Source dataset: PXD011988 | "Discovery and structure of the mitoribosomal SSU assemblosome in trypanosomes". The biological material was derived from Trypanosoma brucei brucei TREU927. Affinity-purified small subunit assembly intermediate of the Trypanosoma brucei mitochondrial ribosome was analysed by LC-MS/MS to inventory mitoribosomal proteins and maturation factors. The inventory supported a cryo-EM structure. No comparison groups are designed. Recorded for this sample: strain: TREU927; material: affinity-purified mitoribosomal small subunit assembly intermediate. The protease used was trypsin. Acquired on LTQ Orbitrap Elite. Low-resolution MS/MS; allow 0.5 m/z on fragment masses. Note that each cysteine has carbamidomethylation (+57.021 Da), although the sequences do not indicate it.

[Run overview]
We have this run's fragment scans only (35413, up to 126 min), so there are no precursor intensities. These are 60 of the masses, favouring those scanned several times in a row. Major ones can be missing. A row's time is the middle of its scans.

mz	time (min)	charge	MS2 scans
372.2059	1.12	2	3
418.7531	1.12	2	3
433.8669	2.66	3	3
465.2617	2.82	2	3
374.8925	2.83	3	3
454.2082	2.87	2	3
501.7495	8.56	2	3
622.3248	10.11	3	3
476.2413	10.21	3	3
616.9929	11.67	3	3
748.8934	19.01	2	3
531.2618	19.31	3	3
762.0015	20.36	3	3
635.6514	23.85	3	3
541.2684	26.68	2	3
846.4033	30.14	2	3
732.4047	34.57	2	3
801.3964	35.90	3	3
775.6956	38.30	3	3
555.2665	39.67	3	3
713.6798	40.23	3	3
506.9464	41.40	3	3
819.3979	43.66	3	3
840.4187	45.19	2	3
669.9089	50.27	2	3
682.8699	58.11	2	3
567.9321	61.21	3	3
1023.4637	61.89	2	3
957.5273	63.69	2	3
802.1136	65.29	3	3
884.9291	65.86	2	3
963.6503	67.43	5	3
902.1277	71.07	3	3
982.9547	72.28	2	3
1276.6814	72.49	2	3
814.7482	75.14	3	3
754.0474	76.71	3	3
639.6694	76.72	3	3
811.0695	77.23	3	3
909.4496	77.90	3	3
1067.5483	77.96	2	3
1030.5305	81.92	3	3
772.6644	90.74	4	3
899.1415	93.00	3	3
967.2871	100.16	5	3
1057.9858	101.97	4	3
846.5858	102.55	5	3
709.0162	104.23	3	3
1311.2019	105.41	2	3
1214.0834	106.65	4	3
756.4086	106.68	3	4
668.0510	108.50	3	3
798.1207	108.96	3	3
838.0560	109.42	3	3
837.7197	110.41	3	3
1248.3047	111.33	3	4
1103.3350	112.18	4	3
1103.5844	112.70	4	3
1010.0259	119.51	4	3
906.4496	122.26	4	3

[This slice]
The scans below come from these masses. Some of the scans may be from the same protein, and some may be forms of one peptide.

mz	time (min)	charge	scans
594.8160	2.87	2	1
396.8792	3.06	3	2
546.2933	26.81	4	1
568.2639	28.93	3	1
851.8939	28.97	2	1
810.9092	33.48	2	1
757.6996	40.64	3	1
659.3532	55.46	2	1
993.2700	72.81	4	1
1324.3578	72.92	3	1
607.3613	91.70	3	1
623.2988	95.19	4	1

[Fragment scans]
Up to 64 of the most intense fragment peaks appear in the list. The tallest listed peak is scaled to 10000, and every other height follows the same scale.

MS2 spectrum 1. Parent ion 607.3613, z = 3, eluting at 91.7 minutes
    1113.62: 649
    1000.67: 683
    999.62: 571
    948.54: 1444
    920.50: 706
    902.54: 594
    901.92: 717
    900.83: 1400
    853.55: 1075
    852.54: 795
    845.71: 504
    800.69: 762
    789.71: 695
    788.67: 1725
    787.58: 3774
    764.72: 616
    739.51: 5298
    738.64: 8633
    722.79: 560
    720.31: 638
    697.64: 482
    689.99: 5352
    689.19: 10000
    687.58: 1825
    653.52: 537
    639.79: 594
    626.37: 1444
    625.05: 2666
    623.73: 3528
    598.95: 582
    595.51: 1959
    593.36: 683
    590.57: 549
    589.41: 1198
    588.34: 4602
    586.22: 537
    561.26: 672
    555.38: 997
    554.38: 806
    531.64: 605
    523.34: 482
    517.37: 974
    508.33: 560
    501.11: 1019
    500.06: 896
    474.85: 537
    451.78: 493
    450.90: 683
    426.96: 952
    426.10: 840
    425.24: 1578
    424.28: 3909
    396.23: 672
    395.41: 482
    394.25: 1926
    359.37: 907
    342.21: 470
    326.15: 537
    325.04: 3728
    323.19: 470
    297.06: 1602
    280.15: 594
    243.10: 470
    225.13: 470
Leading candidate: TTLGLAYSILPAFLLAR - 0.90
Marked peaks:
    1113.62: 649 (?)
    1000.67: 683 (?)
    999.62: 571 (?)
    948.54: 1444 (?)
    920.50: 706 (b9)
    902.54: 594 (b9-H2O)
    901.92: 717 (y8 M+1)
    900.83: 1400 (y8)
    853.55: 1075 (?)
    852.54: 795 (?)
    845.71: 504 (?)
    800.69: 762 (?)
    789.71: 695 (?)
    788.67: 1725 (y7 M+1)
    787.58: 3774 (y7)
    764.72: 616 (?)
    739.51: 5298 (?)
    738.64: 8633 (?)
    722.79: 560 (?)
    720.31: 638 (b7)
    697.64: 482 (?)
    689.99: 5352 (?)
    689.19: 10000 (?)
    687.58: 1825 (?)
    653.52: 537 (?)
    639.79: 594 (?)
    626.37: 1444 (?)
    625.05: 2666 (?)
    623.73: 3528 (?)
    598.95: 582 (?)
    595.51: 1959 (?)
    593.36: 683 (?)
    590.57: 549 (?)
    589.41: 1198 (?)
    588.34: 4602 (?)
    586.22: 537 (?)
    561.26: 672 (?)
    555.38: 997 (?)
    554.38: 806 (?)
    531.64: 605 (?)
    523.34: 482 (?)
    517.37: 974 (b10++)
    508.33: 560 (?)
    501.11: 1019 (?)
    500.06: 896 (?)
    474.85: 537 (?)
    451.78: 493 (?)
    450.90: 683 (y8++)
    426.96: 952 (?)
    426.10: 840 (?)
    425.24: 1578 (?)
    424.28: 3909 (?)
    396.23: 672 (?)
    395.41: 482 (?)
    394.25: 1926 (y7++)
    359.37: 907 (y3)
    342.21: 470 (?)
    326.15: 537 (?)
    325.04: 3728 (?)
    323.19: 470 (?)
    297.06: 1602 (?)
    280.15: 594 (?)
    243.10: 470 (?)
    225.13: 470 (?)

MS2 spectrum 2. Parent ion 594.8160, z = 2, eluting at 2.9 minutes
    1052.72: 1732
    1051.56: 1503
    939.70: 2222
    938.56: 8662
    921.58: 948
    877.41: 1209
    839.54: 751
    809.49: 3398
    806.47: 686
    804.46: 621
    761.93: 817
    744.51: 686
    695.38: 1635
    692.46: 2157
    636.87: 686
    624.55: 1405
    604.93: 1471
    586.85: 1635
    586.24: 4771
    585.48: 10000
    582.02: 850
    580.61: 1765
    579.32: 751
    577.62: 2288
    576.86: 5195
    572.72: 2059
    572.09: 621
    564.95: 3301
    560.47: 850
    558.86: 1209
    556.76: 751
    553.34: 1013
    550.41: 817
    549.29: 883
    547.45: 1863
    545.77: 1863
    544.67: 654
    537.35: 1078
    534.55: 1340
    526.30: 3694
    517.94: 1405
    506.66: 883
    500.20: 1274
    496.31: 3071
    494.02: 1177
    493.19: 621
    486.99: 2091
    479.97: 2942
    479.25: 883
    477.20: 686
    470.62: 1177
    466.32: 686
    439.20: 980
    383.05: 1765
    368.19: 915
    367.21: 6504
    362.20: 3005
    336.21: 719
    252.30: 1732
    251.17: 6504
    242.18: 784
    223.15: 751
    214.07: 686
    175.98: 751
Leading candidate: HLENAQLAHR - 0.99
Marked peaks:
    1052.72: 1732 (?)
    1051.56: 1503 (y9)
    939.70: 2222 (y8 M+1)
    938.56: 8662 (y8)
    921.58: 948 (?)
    877.41: 1209 (b8)
    839.54: 751 (?)
    809.49: 3398 (y7)
    806.47: 686 (b7)
    804.46: 621 (?)
    761.93: 817 (?)
    744.51: 686 (?)
    695.38: 1635 (y6)
    692.46: 2157 (?)
    636.87: 686 (?)
    624.55: 1405 (?)
    604.93: 1471 (?)
    586.85: 1635 (?)
    586.24: 4771 (?)
    585.48: 10000 (p-H2O++)
    582.02: 850 (?)
    580.61: 1765 (?)
    579.32: 751 (?)
    577.62: 2288 (?)
    576.86: 5195 (?)
    572.72: 2059 (?)
    572.09: 621 (?)
    564.95: 3301 (?)
    560.47: 850 (?)
    558.86: 1209 (?)
    556.76: 751 (?)
    553.34: 1013 (?)
    550.41: 817 (?)
    549.29: 883 (?)
    547.45: 1863 (?)
    545.77: 1863 (?)
    544.67: 654 (?)
    537.35: 1078 (?)
    534.55: 1340 (?)
    526.30: 3694 (y9++)
    517.94: 1405 (?)
    506.66: 883 (?)
    500.20: 1274 (?)
    496.31: 3071 (y4)
    494.02: 1177 (?)
    493.19: 621 (?)
    486.99: 2091 (?)
    479.97: 2942 (?)
    479.25: 883 (y4-NH3)
    477.20: 686 (b4-NH3)
    470.62: 1177 (?)
    466.32: 686 (a4)
    439.20: 980 (b8++)
    383.05: 1765 (?)
    368.19: 915 (?)
    367.21: 6504 (?)
    362.20: 3005 (b3-H2O)
    336.21: 719 (?)
    252.30: 1732 (?)
    251.17: 6504 (b2)
    242.18: 784 (?)
    223.15: 751 (a2)
    214.07: 686 (?)
    175.98: 751 (?)

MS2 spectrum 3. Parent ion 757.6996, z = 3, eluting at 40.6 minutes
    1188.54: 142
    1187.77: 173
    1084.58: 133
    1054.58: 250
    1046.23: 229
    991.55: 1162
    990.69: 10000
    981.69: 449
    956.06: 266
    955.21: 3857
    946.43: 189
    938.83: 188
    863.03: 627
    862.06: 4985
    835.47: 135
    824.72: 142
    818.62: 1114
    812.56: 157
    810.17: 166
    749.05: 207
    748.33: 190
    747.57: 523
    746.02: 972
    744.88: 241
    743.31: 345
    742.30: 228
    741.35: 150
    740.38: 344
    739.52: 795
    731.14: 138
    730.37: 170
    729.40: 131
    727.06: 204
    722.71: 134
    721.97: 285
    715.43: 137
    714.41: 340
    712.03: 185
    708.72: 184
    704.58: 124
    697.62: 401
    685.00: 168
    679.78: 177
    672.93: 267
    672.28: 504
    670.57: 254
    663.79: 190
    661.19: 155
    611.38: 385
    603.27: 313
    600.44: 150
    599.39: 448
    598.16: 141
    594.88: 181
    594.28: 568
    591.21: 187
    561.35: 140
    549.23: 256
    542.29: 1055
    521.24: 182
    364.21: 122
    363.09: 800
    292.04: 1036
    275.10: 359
Leading candidate: YQAWSEYRPPFQDSVAQAK - 0.99
Marked peaks:
    1188.54: 142 (?)
    1187.77: 173 (?)
    1084.58: 133 (?)
    1054.58: 250 (?)
    1046.23: 229 (?)
    991.55: 1162 (?)
    990.69: 10000 (y17++)
    981.69: 449 (?)
    956.06: 266 (?)
    955.21: 3857 (y16++)
    946.43: 189 (?)
    938.83: 188 (?)
    863.03: 627 (?)
    862.06: 4985 (y15++)
    835.47: 135 (?)
    824.72: 142 (?)
    818.62: 1114 (y14++)
    812.56: 157 (?)
    810.17: 166 (?)
    749.05: 207 (?)
    748.33: 190 (?)
    747.57: 523 (?)
    746.02: 972 (?)
    744.88: 241 (y13-H2O++)
    743.31: 345 (?)
    742.30: 228 (?)
    741.35: 150 (?)
    740.38: 344 (?)
    739.52: 795 (?)
    731.14: 138 (?)
    730.37: 170 (?)
    729.40: 131 (?)
    727.06: 204 (?)
    722.71: 134 (?)
    721.97: 285 (?)
    715.43: 137 (?)
    714.41: 340 (?)
    712.03: 185 (?)
    708.72: 184 (?)
    704.58: 124 (?)
    697.62: 401 (?)
    685.00: 168 (?)
    679.78: 177 (?)
    672.93: 267 (?)
    672.28: 504 (y12++)
    670.57: 254 (?)
    663.79: 190 (?)
    661.19: 155 (?)
    611.38: 385 (?)
    603.27: 313 (y6)
    600.44: 150 (?)
    599.39: 448 (?)
    598.16: 141 (?)
    594.88: 181 (?)
    594.28: 568 (y11++)
    591.21: 187 (?)
    561.35: 140 (?)
    549.23: 256 (b4)
    542.29: 1055 (?)
    521.24: 182 (?)
    364.21: 122 (b3 M+1)
    363.09: 800 (b3)
    292.04: 1036 (b2)
    275.10: 359 (?)

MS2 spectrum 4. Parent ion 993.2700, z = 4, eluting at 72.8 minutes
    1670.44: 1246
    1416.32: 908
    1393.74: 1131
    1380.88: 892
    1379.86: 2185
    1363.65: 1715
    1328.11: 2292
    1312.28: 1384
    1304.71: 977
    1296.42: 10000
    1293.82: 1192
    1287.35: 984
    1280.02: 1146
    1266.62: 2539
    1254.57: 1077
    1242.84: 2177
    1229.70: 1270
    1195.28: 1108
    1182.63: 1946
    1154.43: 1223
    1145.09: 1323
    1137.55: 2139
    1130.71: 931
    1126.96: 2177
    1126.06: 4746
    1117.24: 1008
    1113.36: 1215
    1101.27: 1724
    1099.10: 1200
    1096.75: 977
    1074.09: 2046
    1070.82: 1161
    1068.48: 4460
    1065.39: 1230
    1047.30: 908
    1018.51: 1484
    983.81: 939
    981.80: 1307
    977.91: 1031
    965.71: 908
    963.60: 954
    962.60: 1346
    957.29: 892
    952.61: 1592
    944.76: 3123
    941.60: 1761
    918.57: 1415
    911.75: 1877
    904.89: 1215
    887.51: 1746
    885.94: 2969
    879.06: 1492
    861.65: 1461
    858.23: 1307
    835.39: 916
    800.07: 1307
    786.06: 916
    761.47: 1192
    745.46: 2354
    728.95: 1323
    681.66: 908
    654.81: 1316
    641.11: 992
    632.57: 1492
Leading candidate: KLANDPNLTLVEAPMLDPNVQPLTAEQLQALQEEAR - 0.90
Marked peaks:
    1670.44: 1246 (?)
    1416.32: 908 (?)
    1393.74: 1131 (?)
    1380.88: 892 (b13 M+1)
    1379.86: 2185 (b13)
    1363.65: 1715 (?)
    1328.11: 2292 (?)
    1312.28: 1384 (?)
    1304.71: 977 (?)
    1296.42: 10000 (y23++)
    1293.82: 1192 (?)
    1287.35: 984 (?)
    1280.02: 1146 (?)
    1266.62: 2539 (?)
    1254.57: 1077 (?)
    1242.84: 2177 (b23++)
    1229.70: 1270 (?)
    1195.28: 1108 (?)
    1182.63: 1946 (?)
    1154.43: 1223 (?)
    1145.09: 1323 (?)
    1137.55: 2139 (?)
    1130.71: 931 (?)
    1126.96: 2177 (?)
    1126.06: 4746 (y20++)
    1117.24: 1008 (?)
    1113.36: 1215 (?)
    1101.27: 1724 (?)
    1099.10: 1200 (?)
    1096.75: 977 (?)
    1074.09: 2046 (?)
    1070.82: 1161 (?)
    1068.48: 4460 (y19++)
    1065.39: 1230 (?)
    1047.30: 908 (?)
    1018.51: 1484 (?)
    983.81: 939 (?)
    981.80: 1307 (?)
    977.91: 1031 (?)
    965.71: 908 (?)
    963.60: 954 (?)
    962.60: 1346 (?)
    957.29: 892 (?)
    952.61: 1592 (?)
    944.76: 3123 (y8)
    941.60: 1761 (?)
    918.57: 1415 (?)
    911.75: 1877 (?)
    904.89: 1215 (?)
    887.51: 1746 (?)
    885.94: 2969 (?)
    879.06: 1492 (?)
    861.65: 1461 (?)
    858.23: 1307 (?)
    835.39: 916 (?)
    800.07: 1307 (?)
    786.06: 916 (?)
    761.47: 1192 (?)
    745.46: 2354 (y6)
    728.95: 1323 (?)
    681.66: 908 (?)
    654.81: 1316 (?)
    641.11: 992 (?)
    632.57: 1492 (y5)

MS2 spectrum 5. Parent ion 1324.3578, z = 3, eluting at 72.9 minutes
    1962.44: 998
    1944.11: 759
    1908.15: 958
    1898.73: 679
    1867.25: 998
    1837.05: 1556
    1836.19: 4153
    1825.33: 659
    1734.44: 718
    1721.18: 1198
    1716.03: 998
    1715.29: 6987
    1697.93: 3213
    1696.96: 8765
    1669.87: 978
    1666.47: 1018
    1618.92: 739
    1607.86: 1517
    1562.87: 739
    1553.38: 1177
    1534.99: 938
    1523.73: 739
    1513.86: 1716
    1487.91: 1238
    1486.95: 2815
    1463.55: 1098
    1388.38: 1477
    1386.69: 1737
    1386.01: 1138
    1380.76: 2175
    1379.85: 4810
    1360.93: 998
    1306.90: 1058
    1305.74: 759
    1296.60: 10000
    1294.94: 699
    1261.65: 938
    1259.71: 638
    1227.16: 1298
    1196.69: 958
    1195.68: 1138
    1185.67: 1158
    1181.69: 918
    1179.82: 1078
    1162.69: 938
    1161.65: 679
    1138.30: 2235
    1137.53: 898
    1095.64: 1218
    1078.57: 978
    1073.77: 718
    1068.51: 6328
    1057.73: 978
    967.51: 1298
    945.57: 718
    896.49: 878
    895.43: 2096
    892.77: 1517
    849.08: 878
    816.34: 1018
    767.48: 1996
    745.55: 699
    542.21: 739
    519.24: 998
Leading candidate: KLANDPNLTLVEAPMLDPNVQPLTAEQLQALQEEAR picked at isotope +1 - 0.50; or KLANDPNLTLVEAPMLDPN[Deamidated]VQPLTAEQLQALQEEAR - 0.25; or KLANDPNLTLVEAPMLDPNVQPLTAEQLQ[Deamidated]ALQEEAR - 0.10; or KLANDPNLTLVEAPMLDPNVQ[Deamidated]PLTAEQLQALQEEAR - 0.05
A deamidated peptide is hard to tell from a heavier isotope of the unmodified one.
Marked peaks (first sequence):
    1962.44: 998 (?)
    1944.11: 759 (?)
    1908.15: 958 (?)
    1898.73: 679 (b35++)
    1867.25: 998 (?)
    1837.05: 1556 (b17 M+1)
    1836.19: 4153 (b17)
    1825.33: 659 (?)
    1734.44: 718 (?)
    1721.18: 1198 (b16)
    1716.03: 998 (?)
    1715.29: 6987 (y31++)
    1697.93: 3213 (y15 M+1)
    1696.96: 8765 (y15)
    1669.87: 978 (b31++)
    1666.47: 1018 (y30++)
    1618.92: 739 (?)
    1607.86: 1517 (b15)
    1562.87: 739 (?)
    1553.38: 1177 (?)
    1534.99: 938 (?)
    1523.73: 739 (?)
    1513.86: 1716 (b28++)
    1487.91: 1238 (y13 M+1)
    1486.95: 2815 (y13)
    1463.55: 1098 (?)
    1388.38: 1477 (?)
    1386.69: 1737 (?)
    1386.01: 1138 (y12)
    1380.76: 2175 (b13 M+1)
    1379.85: 4810 (b13)
    1360.93: 998 (?)
    1306.90: 1058 (?)
    1305.74: 759 (?)
    1296.60: 10000 (y23++)
    1294.94: 699 (?)
    1261.65: 938 (?)
    1259.71: 638 (?)
    1227.16: 1298 (?)
    1196.69: 958 (?)
    1195.68: 1138 (?)
    1185.67: 1158 (y10)
    1181.69: 918 (?)
    1179.82: 1078 (b11)
    1162.69: 938 (b11-NH3)
    1161.65: 679 (b11-H2O)
    1138.30: 2235 (?)
    1137.53: 898 (b21++)
    1095.64: 1218 (?)
    1078.57: 978 (?)
    1073.77: 718 (b20++)
    1068.51: 6328 (y19++)
    1057.73: 978 (y9)
    967.51: 1298 (b9)
    945.57: 718 (?)
    896.49: 878 (?)
    895.43: 2096 (?)
    892.77: 1517 (?)
    849.08: 878 (y15++)
    816.34: 1018 (y7)
    767.48: 1996 (?)
    745.55: 699 (y6)
    542.21: 739 (b5)
    519.24: 998 (?)

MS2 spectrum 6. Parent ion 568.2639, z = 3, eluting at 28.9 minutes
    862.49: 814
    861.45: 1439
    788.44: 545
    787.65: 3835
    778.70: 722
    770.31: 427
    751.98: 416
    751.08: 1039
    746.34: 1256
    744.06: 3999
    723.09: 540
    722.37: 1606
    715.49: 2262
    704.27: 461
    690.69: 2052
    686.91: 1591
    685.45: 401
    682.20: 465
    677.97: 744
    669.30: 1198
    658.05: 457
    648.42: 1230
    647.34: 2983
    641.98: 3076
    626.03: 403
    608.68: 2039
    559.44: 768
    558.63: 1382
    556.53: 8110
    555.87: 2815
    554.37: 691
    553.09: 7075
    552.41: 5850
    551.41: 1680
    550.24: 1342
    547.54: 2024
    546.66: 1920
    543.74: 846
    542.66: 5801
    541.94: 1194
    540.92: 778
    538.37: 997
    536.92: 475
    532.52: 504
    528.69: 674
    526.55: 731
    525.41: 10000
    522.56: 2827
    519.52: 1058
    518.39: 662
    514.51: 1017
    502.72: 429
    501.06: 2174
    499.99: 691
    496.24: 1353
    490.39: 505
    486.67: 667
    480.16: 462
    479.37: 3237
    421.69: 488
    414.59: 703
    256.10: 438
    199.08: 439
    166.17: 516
Leading candidate: [Acetyl]-SSGFHFHDVSNDAIK - 0.99
Marked peaks:
    862.49: 814 (y8 M+1)
    861.45: 1439 (y8)
    788.44: 545 (?)
    787.65: 3835 (y14++)
    778.70: 722 (?)
    770.31: 427 (?)
    751.98: 416 (?)
    751.08: 1039 (?)
    746.34: 1256 (y7)
    744.06: 3999 (y13++)
    723.09: 540 (?)
    722.37: 1606 (b13++)
    715.49: 2262 (y12++)
    704.27: 461 (?)
    690.69: 2052 (?)
    686.91: 1591 (b12++)
    685.45: 401 (?)
    682.20: 465 (?)
    677.97: 744 (?)
    669.30: 1198 (?)
    658.05: 457 (?)
    648.42: 1230 (y6 M+1)
    647.34: 2983 (y6)
    641.98: 3076 (y11++)
    626.03: 403 (?)
    608.68: 2039 (?)
    559.44: 768 (?)
    558.63: 1382 (?)
    556.53: 8110 (?)
    555.87: 2815 (?)
    554.37: 691 (?)
    553.09: 7075 (?)
    552.41: 5850 (?)
    551.41: 1680 (?)
    550.24: 1342 (?)
    547.54: 2024 (?)
    546.66: 1920 (?)
    543.74: 846 (?)
    542.66: 5801 (?)
    541.94: 1194 (?)
    540.92: 778 (?)
    538.37: 997 (?)
    536.92: 475 (?)
    532.52: 504 (?)
    528.69: 674 (b9++)
    526.55: 731 (?)
    525.41: 10000 (y14+++)
    522.56: 2827 (?)
    519.52: 1058 (?)
    518.39: 662 (?)
    514.51: 1017 (?)
    502.72: 429 (?)
    501.06: 2174 (?)
    499.99: 691 (y9++)
    496.24: 1353 (?)
    490.39: 505 (?)
    486.67: 667 (?)
    480.16: 462 (?)
    479.37: 3237 (b8++)
    421.69: 488 (b7++)
    414.59: 703 (?)
    256.10: 438 (b3-H2O)
    199.08: 439 (b2-H2O)
    166.17: 516 (y3++)

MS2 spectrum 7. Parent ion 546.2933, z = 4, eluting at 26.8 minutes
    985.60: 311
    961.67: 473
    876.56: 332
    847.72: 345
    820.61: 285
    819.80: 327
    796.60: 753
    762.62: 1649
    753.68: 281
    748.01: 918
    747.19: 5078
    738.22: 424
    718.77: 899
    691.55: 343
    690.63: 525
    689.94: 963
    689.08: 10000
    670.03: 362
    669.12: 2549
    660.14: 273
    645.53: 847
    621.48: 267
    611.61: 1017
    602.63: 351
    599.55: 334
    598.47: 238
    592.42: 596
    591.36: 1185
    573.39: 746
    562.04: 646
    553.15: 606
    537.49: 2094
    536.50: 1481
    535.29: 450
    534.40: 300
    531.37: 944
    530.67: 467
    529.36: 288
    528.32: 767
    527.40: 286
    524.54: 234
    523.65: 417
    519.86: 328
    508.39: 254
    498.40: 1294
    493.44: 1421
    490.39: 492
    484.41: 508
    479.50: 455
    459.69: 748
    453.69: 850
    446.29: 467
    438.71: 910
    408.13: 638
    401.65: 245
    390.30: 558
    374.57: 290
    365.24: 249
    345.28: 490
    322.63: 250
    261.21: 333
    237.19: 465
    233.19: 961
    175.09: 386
Leading candidate: RYVATVGVDVHPLTFHTNR - 0.99
Marked peaks:
    985.60: 311 (?)
    961.67: 473 (?)
    876.56: 332 (?)
    847.72: 345 (?)
    820.61: 285 (?)
    819.80: 327 (?)
    796.60: 753 (?)
    762.62: 1649 (?)
    753.68: 281 (?)
    748.01: 918 (?)
    747.19: 5078 (b7 or y13++)
    738.22: 424 (?)
    718.77: 899 (y12++)
    691.55: 343 (?)
    690.63: 525 (?)
    689.94: 963 (?)
    689.08: 10000 (?)
    670.03: 362 (?)
    669.12: 2549 (y11++)
    660.14: 273 (?)
    645.53: 847 (?)
    621.48: 267 (?)
    611.61: 1017 (y10++)
    602.63: 351 (?)
    599.55: 334 (?)
    598.47: 238 (?)
    592.42: 596 (?)
    591.36: 1185 (?)
    573.39: 746 (?)
    562.04: 646 (?)
    553.15: 606 (?)
    537.49: 2094 (?)
    536.50: 1481 (?)
    535.29: 450 (?)
    534.40: 300 (?)
    531.37: 944 (?)
    530.67: 467 (b10++)
    529.36: 288 (?)
    528.32: 767 (?)
    527.40: 286 (?)
    524.54: 234 (?)
    523.65: 417 (?)
    519.86: 328 (?)
    508.39: 254 (?)
    498.40: 1294 (y13+++)
    493.44: 1421 (y8++)
    490.39: 492 (?)
    484.41: 508 (?)
    479.50: 455 (?)
    459.69: 748 (?)
    453.69: 850 (?)
    446.29: 467 (?)
    438.71: 910 (?)
    408.13: 638 (?)
    401.65: 245 (?)
    390.30: 558 (?)
    374.57: 290 (?)
    365.24: 249 (?)
    345.28: 490 (?)
    322.63: 250 (?)
    261.21: 333 (?)
    237.19: 465 (?)
    233.19: 961 (?)
    175.09: 386 (y1)

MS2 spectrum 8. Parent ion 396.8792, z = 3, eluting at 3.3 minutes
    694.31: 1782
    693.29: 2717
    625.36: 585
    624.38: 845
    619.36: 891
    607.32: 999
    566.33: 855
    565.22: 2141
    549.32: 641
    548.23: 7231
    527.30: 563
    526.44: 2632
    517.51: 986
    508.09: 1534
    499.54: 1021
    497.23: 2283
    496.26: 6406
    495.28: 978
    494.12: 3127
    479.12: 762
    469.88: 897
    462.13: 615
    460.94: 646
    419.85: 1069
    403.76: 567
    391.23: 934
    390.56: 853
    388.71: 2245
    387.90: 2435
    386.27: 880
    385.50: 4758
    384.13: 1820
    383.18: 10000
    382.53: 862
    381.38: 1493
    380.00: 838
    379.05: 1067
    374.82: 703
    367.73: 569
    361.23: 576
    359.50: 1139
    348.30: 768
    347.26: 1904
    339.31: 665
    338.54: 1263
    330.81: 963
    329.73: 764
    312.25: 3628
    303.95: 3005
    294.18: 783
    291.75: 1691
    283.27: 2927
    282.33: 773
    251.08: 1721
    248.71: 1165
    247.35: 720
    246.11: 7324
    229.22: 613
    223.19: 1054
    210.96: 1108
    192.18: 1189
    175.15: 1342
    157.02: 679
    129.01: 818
The same neutral mass as scan 2, at another charge and at about the same time. Recurring here: scan 2's b2, y4 and y9++.
Leading candidate: HLENAQLAHR - 0.99
Marked peaks:
    694.31: 1782 (?)
    693.29: 2717 (b6)
    625.36: 585 (?)
    624.38: 845 (y5)
    619.36: 891 (?)
    607.32: 999 (y5-NH3)
    566.33: 855 (b5 M+1)
    565.22: 2141 (b5)
    549.32: 641 (?)
    548.23: 7231 (?)
    527.30: 563 (?)
    526.44: 2632 (y9++)
    517.51: 986 (?)
    508.09: 1534 (?)
    499.54: 1021 (?)
    497.23: 2283 (y4 M+1)
    496.26: 6406 (y4)
    495.28: 978 (b4 M+1)
    494.12: 3127 (b4)
    479.12: 762 (?)
    469.88: 897 (y8++)
    462.13: 615 (?)
    460.94: 646 (?)
    419.85: 1069 (?)
    403.76: 567 (b7++)
    391.23: 934 (?)
    390.56: 853 (?)
    388.71: 2245 (?)
    387.90: 2435 (?)
    386.27: 880 (?)
    385.50: 4758 (?)
    384.13: 1820 (y3 M+1)
    383.18: 10000 (y3)
    382.53: 862 (?)
    381.38: 1493 (?)
    380.00: 838 (?)
    379.05: 1067 (?)
    374.82: 703 (?)
    367.73: 569 (?)
    361.23: 576 (?)
    359.50: 1139 (?)
    348.30: 768 (?)
    347.26: 1904 (b6++)
    339.31: 665 (?)
    338.54: 1263 (?)
    330.81: 963 (?)
    329.73: 764 (?)
    312.25: 3628 (y2)
    303.95: 3005 (?)
    294.18: 783 (y2-H2O)
    291.75: 1691 (?)
    283.27: 2927 (b5++)
    282.33: 773 (?)
    251.08: 1721 (b2)
    248.71: 1165 (y4++)
    247.35: 720 (?)
    246.11: 7324 (?)
    229.22: 613 (?)
    223.19: 1054 (a2)
    210.96: 1108 (?)
    192.18: 1189 (y3++)
    175.15: 1342 (y1)
    157.02: 679 (?)
    129.01: 818 (?)

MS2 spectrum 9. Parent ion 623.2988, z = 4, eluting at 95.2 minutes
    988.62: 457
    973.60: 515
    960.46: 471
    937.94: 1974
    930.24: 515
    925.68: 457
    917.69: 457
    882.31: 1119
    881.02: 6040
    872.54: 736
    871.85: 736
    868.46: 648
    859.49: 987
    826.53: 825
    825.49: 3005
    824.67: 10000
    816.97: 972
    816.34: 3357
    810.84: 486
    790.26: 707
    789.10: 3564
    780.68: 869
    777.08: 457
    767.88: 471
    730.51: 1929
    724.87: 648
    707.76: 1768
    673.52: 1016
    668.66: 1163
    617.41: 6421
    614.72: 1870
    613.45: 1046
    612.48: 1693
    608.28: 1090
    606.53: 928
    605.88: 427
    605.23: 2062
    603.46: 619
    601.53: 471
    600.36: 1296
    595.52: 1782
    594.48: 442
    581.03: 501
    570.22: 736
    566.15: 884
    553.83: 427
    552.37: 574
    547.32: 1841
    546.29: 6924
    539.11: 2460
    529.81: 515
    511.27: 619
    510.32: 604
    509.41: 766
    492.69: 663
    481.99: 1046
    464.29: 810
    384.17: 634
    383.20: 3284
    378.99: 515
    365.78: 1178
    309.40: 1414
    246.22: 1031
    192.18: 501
Leading candidate: unidentified

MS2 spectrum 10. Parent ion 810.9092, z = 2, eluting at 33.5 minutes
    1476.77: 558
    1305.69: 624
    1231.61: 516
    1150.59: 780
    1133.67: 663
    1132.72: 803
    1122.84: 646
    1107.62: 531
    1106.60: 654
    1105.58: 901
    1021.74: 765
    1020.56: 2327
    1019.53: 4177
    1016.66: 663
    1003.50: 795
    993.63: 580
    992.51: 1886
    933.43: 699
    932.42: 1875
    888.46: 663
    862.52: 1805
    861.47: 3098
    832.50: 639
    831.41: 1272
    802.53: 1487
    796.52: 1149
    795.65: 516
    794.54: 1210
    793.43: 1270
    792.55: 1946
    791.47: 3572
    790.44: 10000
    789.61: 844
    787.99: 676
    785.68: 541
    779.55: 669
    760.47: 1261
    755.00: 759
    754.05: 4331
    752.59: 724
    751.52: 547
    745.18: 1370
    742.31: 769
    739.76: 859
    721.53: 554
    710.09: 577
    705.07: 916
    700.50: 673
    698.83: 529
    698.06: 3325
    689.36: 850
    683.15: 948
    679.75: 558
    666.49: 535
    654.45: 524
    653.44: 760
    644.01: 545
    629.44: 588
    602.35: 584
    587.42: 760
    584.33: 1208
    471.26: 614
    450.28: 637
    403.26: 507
Leading candidate: AMGTQISAAPGSVGFAR - 0.90
Marked peaks:
    1476.77: 558 (?)
    1305.69: 624 (?)
    1231.61: 516 (?)
    1150.59: 780 (?)
    1133.67: 663 (y12 M+1)
    1132.72: 803 (y12)
    1122.84: 646 (?)
    1107.62: 531 (?)
    1106.60: 654 (?)
    1105.58: 901 (?)
    1021.74: 765 (?)
    1020.56: 2327 (y11 M+1)
    1019.53: 4177 (y11)
    1016.66: 663 (?)
    1003.50: 795 (?)
    993.63: 580 (?)
    992.51: 1886 (?)
    933.43: 699 (y10 M+1)
    932.42: 1875 (y10)
    888.46: 663 (?)
    862.52: 1805 (y9 M+1)
    861.47: 3098 (y9)
    832.50: 639 (b9 M+1)
    831.41: 1272 (b9)
    802.53: 1487 (?)
    796.52: 1149 (?)
    795.65: 516 (?)
    794.54: 1210 (?)
    793.43: 1270 (?)
    792.55: 1946 (?)
    791.47: 3572 (y8 M+1)
    790.44: 10000 (y8)
    789.61: 844 (?)
    787.99: 676 (?)
    785.68: 541 (?)
    779.55: 669 (?)
    760.47: 1261 (b8)
    755.00: 759 (?)
    754.05: 4331 (?)
    752.59: 724 (?)
    751.52: 547 (?)
    745.18: 1370 (?)
    742.31: 769 (b8-H2O)
    739.76: 859 (?)
    721.53: 554 (?)
    710.09: 577 (y15++)
    705.07: 916 (?)
    700.50: 673 (?)
    698.83: 529 (?)
    698.06: 3325 (?)
    689.36: 850 (b7)
    683.15: 948 (?)
    679.75: 558 (?)
    666.49: 535 (?)
    654.45: 524 (?)
    653.44: 760 (?)
    644.01: 545 (?)
    629.44: 588 (?)
    602.35: 584 (b6)
    587.42: 760 (?)
    584.33: 1208 (b6-H2O)
    471.26: 614 (b5-H2O)
    450.28: 637 (y4)
    403.26: 507 (?)

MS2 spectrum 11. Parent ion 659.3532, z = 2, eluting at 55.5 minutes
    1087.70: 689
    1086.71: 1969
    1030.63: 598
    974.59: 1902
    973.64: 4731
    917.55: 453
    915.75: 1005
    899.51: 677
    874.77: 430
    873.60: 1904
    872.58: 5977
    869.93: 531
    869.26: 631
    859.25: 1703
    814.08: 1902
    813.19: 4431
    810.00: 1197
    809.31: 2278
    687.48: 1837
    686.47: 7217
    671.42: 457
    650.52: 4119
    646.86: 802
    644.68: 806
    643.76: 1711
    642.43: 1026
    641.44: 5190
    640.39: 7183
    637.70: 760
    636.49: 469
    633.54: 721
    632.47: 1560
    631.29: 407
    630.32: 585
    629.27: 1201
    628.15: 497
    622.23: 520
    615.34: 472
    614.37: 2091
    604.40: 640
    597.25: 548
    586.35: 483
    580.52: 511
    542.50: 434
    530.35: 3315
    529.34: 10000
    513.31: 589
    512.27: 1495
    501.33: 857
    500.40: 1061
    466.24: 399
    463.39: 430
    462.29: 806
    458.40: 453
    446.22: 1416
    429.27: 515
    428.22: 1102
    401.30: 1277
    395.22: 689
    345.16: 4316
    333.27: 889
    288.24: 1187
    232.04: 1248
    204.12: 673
Leading candidate: CALTWGEVLIR - 0.99
Marked peaks:
    1087.70: 689 (y9 M+1)
    1086.71: 1969 (y9)
    1030.63: 598 (b9)
    974.59: 1902 (y8 M+1)
    973.64: 4731 (y8)
    917.55: 453 (b8)
    915.75: 1005 (?)
    899.51: 677 (b8-H2O)
    874.77: 430 (?)
    873.60: 1904 (y7 M+1)
    872.58: 5977 (y7)
    869.93: 531 (?)
    869.26: 631 (?)
    859.25: 1703 (?)
    814.08: 1902 (?)
    813.19: 4431 (?)
    810.00: 1197 (?)
    809.31: 2278 (?)
    687.48: 1837 (y6 M+1)
    686.47: 7217 (y6)
    671.42: 457 (b6-H2O)
    650.52: 4119 (p-H2O++)
    646.86: 802 (?)
    644.68: 806 (?)
    643.76: 1711 (?)
    642.43: 1026 (?)
    641.44: 5190 (?)
    640.39: 7183 (?)
    637.70: 760 (?)
    636.49: 469 (?)
    633.54: 721 (b5 M+1)
    632.47: 1560 (b5)
    631.29: 407 (?)
    630.32: 585 (y5 M+1)
    629.27: 1201 (y5)
    628.15: 497 (?)
    622.23: 520 (?)
    615.34: 472 (b5-H2O M+1)
    614.37: 2091 (b5-H2O)
    604.40: 640 (a5)
    597.25: 548 (?)
    586.35: 483 (?)
    580.52: 511 (?)
    542.50: 434 (?)
    530.35: 3315 (?)
    529.34: 10000 (?)
    513.31: 589 (?)
    512.27: 1495 (?)
    501.33: 857 (?)
    500.40: 1061 (y4)
    466.24: 399 (?)
    463.39: 430 (?)
    462.29: 806 (?)
    458.40: 453 (?)
    446.22: 1416 (b4)
    429.27: 515 (?)
    428.22: 1102 (b4-H2O)
    401.30: 1277 (y3)
    395.22: 689 (?)
    345.16: 4316 (b3)
    333.27: 889 (?)
    288.24: 1187 (y2)
    232.04: 1248 (b2)
    204.12: 673 (a2)

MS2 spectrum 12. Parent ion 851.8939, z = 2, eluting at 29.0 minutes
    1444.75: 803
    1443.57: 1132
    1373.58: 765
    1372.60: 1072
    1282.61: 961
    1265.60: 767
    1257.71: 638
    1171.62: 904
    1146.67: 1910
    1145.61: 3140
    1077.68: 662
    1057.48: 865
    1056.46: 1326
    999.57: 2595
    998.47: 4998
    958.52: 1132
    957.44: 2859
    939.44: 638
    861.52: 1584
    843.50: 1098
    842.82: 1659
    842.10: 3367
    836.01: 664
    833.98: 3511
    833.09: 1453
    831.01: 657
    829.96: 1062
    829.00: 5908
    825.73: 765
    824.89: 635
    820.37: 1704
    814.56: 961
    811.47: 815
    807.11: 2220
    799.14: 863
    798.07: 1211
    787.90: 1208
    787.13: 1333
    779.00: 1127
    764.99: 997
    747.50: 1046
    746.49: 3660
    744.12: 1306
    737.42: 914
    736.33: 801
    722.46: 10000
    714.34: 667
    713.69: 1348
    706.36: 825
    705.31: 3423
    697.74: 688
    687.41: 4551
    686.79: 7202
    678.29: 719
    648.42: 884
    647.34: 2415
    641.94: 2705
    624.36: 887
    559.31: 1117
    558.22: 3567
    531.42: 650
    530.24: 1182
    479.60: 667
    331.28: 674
The same neutral mass as scan 6, in a different charge state and at about the same time. Shared peaks include scan 6's b12++, b13++, y6, y7, y8, y11++ and y13++.
Leading candidate: [Acetyl]-SSGFHFHDVSNDAIK - 0.99
Marked peaks:
    1444.75: 803 (b13 M+1)
    1443.57: 1132 (b13)
    1373.58: 765 (b12 M+1)
    1372.60: 1072 (b12)
    1282.61: 961 (y11)
    1265.60: 767 (y11-NH3)
    1257.71: 638 (b11)
    1171.62: 904 (?)
    1146.67: 1910 (y10 M+1)
    1145.61: 3140 (y10)
    1077.68: 662 (?)
    1057.48: 865 (b9 M+1)
    1056.46: 1326 (b9)
    999.57: 2595 (y9 M+1)
    998.47: 4998 (y9)
    958.52: 1132 (b8 M+1)
    957.44: 2859 (b8)
    939.44: 638 (b8-H2O)
    861.52: 1584 (y8)
    843.50: 1098 (?)
    842.82: 1659 (p-H2O++)
    842.10: 3367 (?)
    836.01: 664 (?)
    833.98: 3511 (?)
    833.09: 1453 (?)
    831.01: 657 (?)
    829.96: 1062 (?)
    829.00: 5908 (?)
    825.73: 765 (?)
    824.89: 635 (?)
    820.37: 1704 (?)
    814.56: 961 (?)
    811.47: 815 (?)
    807.11: 2220 (?)
    799.14: 863 (?)
    798.07: 1211 (?)
    787.90: 1208 (?)
    787.13: 1333 (?)
    779.00: 1127 (?)
    764.99: 997 (?)
    747.50: 1046 (y7 M+1)
    746.49: 3660 (y7)
    744.12: 1306 (y13++)
    737.42: 914 (?)
    736.33: 801 (?)
    722.46: 10000 (b13++)
    714.34: 667 (?)
    713.69: 1348 (?)
    706.36: 825 (b6 M+1)
    705.31: 3423 (b6)
    697.74: 688 (?)
    687.41: 4551 (?)
    686.79: 7202 (b12++)
    678.29: 719 (?)
    648.42: 884 (y6 M+1)
    647.34: 2415 (y6)
    641.94: 2705 (y11++)
    624.36: 887 (?)
    559.31: 1117 (b5 M+1)
    558.22: 3567 (b5)
    531.42: 650 (?)
    530.24: 1182 (a5)
    479.60: 667 (?)
    331.28: 674 (y3)

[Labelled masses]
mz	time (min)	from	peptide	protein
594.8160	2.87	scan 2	HLENAQLAHR	Tb05.27M3.50
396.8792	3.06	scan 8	HLENAQLAHR	Tb05.27M3.50
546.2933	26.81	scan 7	RYVATVGVDVHPLTFHTNR	Tb03.27F10.90
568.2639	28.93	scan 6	[Acetyl]-SSGFHFHDVSNDAIK	Tb05.27M3.50
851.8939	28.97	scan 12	[Acetyl]-SSGFHFHDVSNDAIK	Tb05.27M3.50
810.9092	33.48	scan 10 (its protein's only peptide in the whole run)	AMGTQISAAPGSVGFAR	GTP-binding protein, putative (Q38AM0) (rests on one peptide)
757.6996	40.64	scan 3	YQAWSEYRPPFQDSVAQAK	Tb05.27M3.50
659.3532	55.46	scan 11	CALTWGEVLIR	Tb05.27M3.50
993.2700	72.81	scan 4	KLANDPNLTLVEAPMLDPNVQPLTAEQLQALQEEAR	Tb03.27F10.90
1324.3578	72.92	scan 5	KLANDPNLTLVEAPMLDPNVQPLTAEQLQALQEEAR picked at isotope +1 (uncertain)	Tb03.27F10.90
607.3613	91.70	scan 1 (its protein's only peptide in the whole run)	TTLGLAYSILPAFLLAR	Uncharacterized protein (Q386U0) (rests on one peptide)
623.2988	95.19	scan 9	unknown	-

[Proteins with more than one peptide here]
- Scans 2, 3, 6, 8, 11 and 12: 4 peptides of Uncharacterized protein (Tb05.27M3.50, Q57Z84). These scans cover residues 2-16, 27-36 and 53-82 of its 101 residues.
- Scans 4, 5 and 7: 2 peptides of GTP-binding nuclear protein (Tb03.27F10.90, Q57WZ3). These scans cover residues 40-58 and 169-204 of its 217 residues.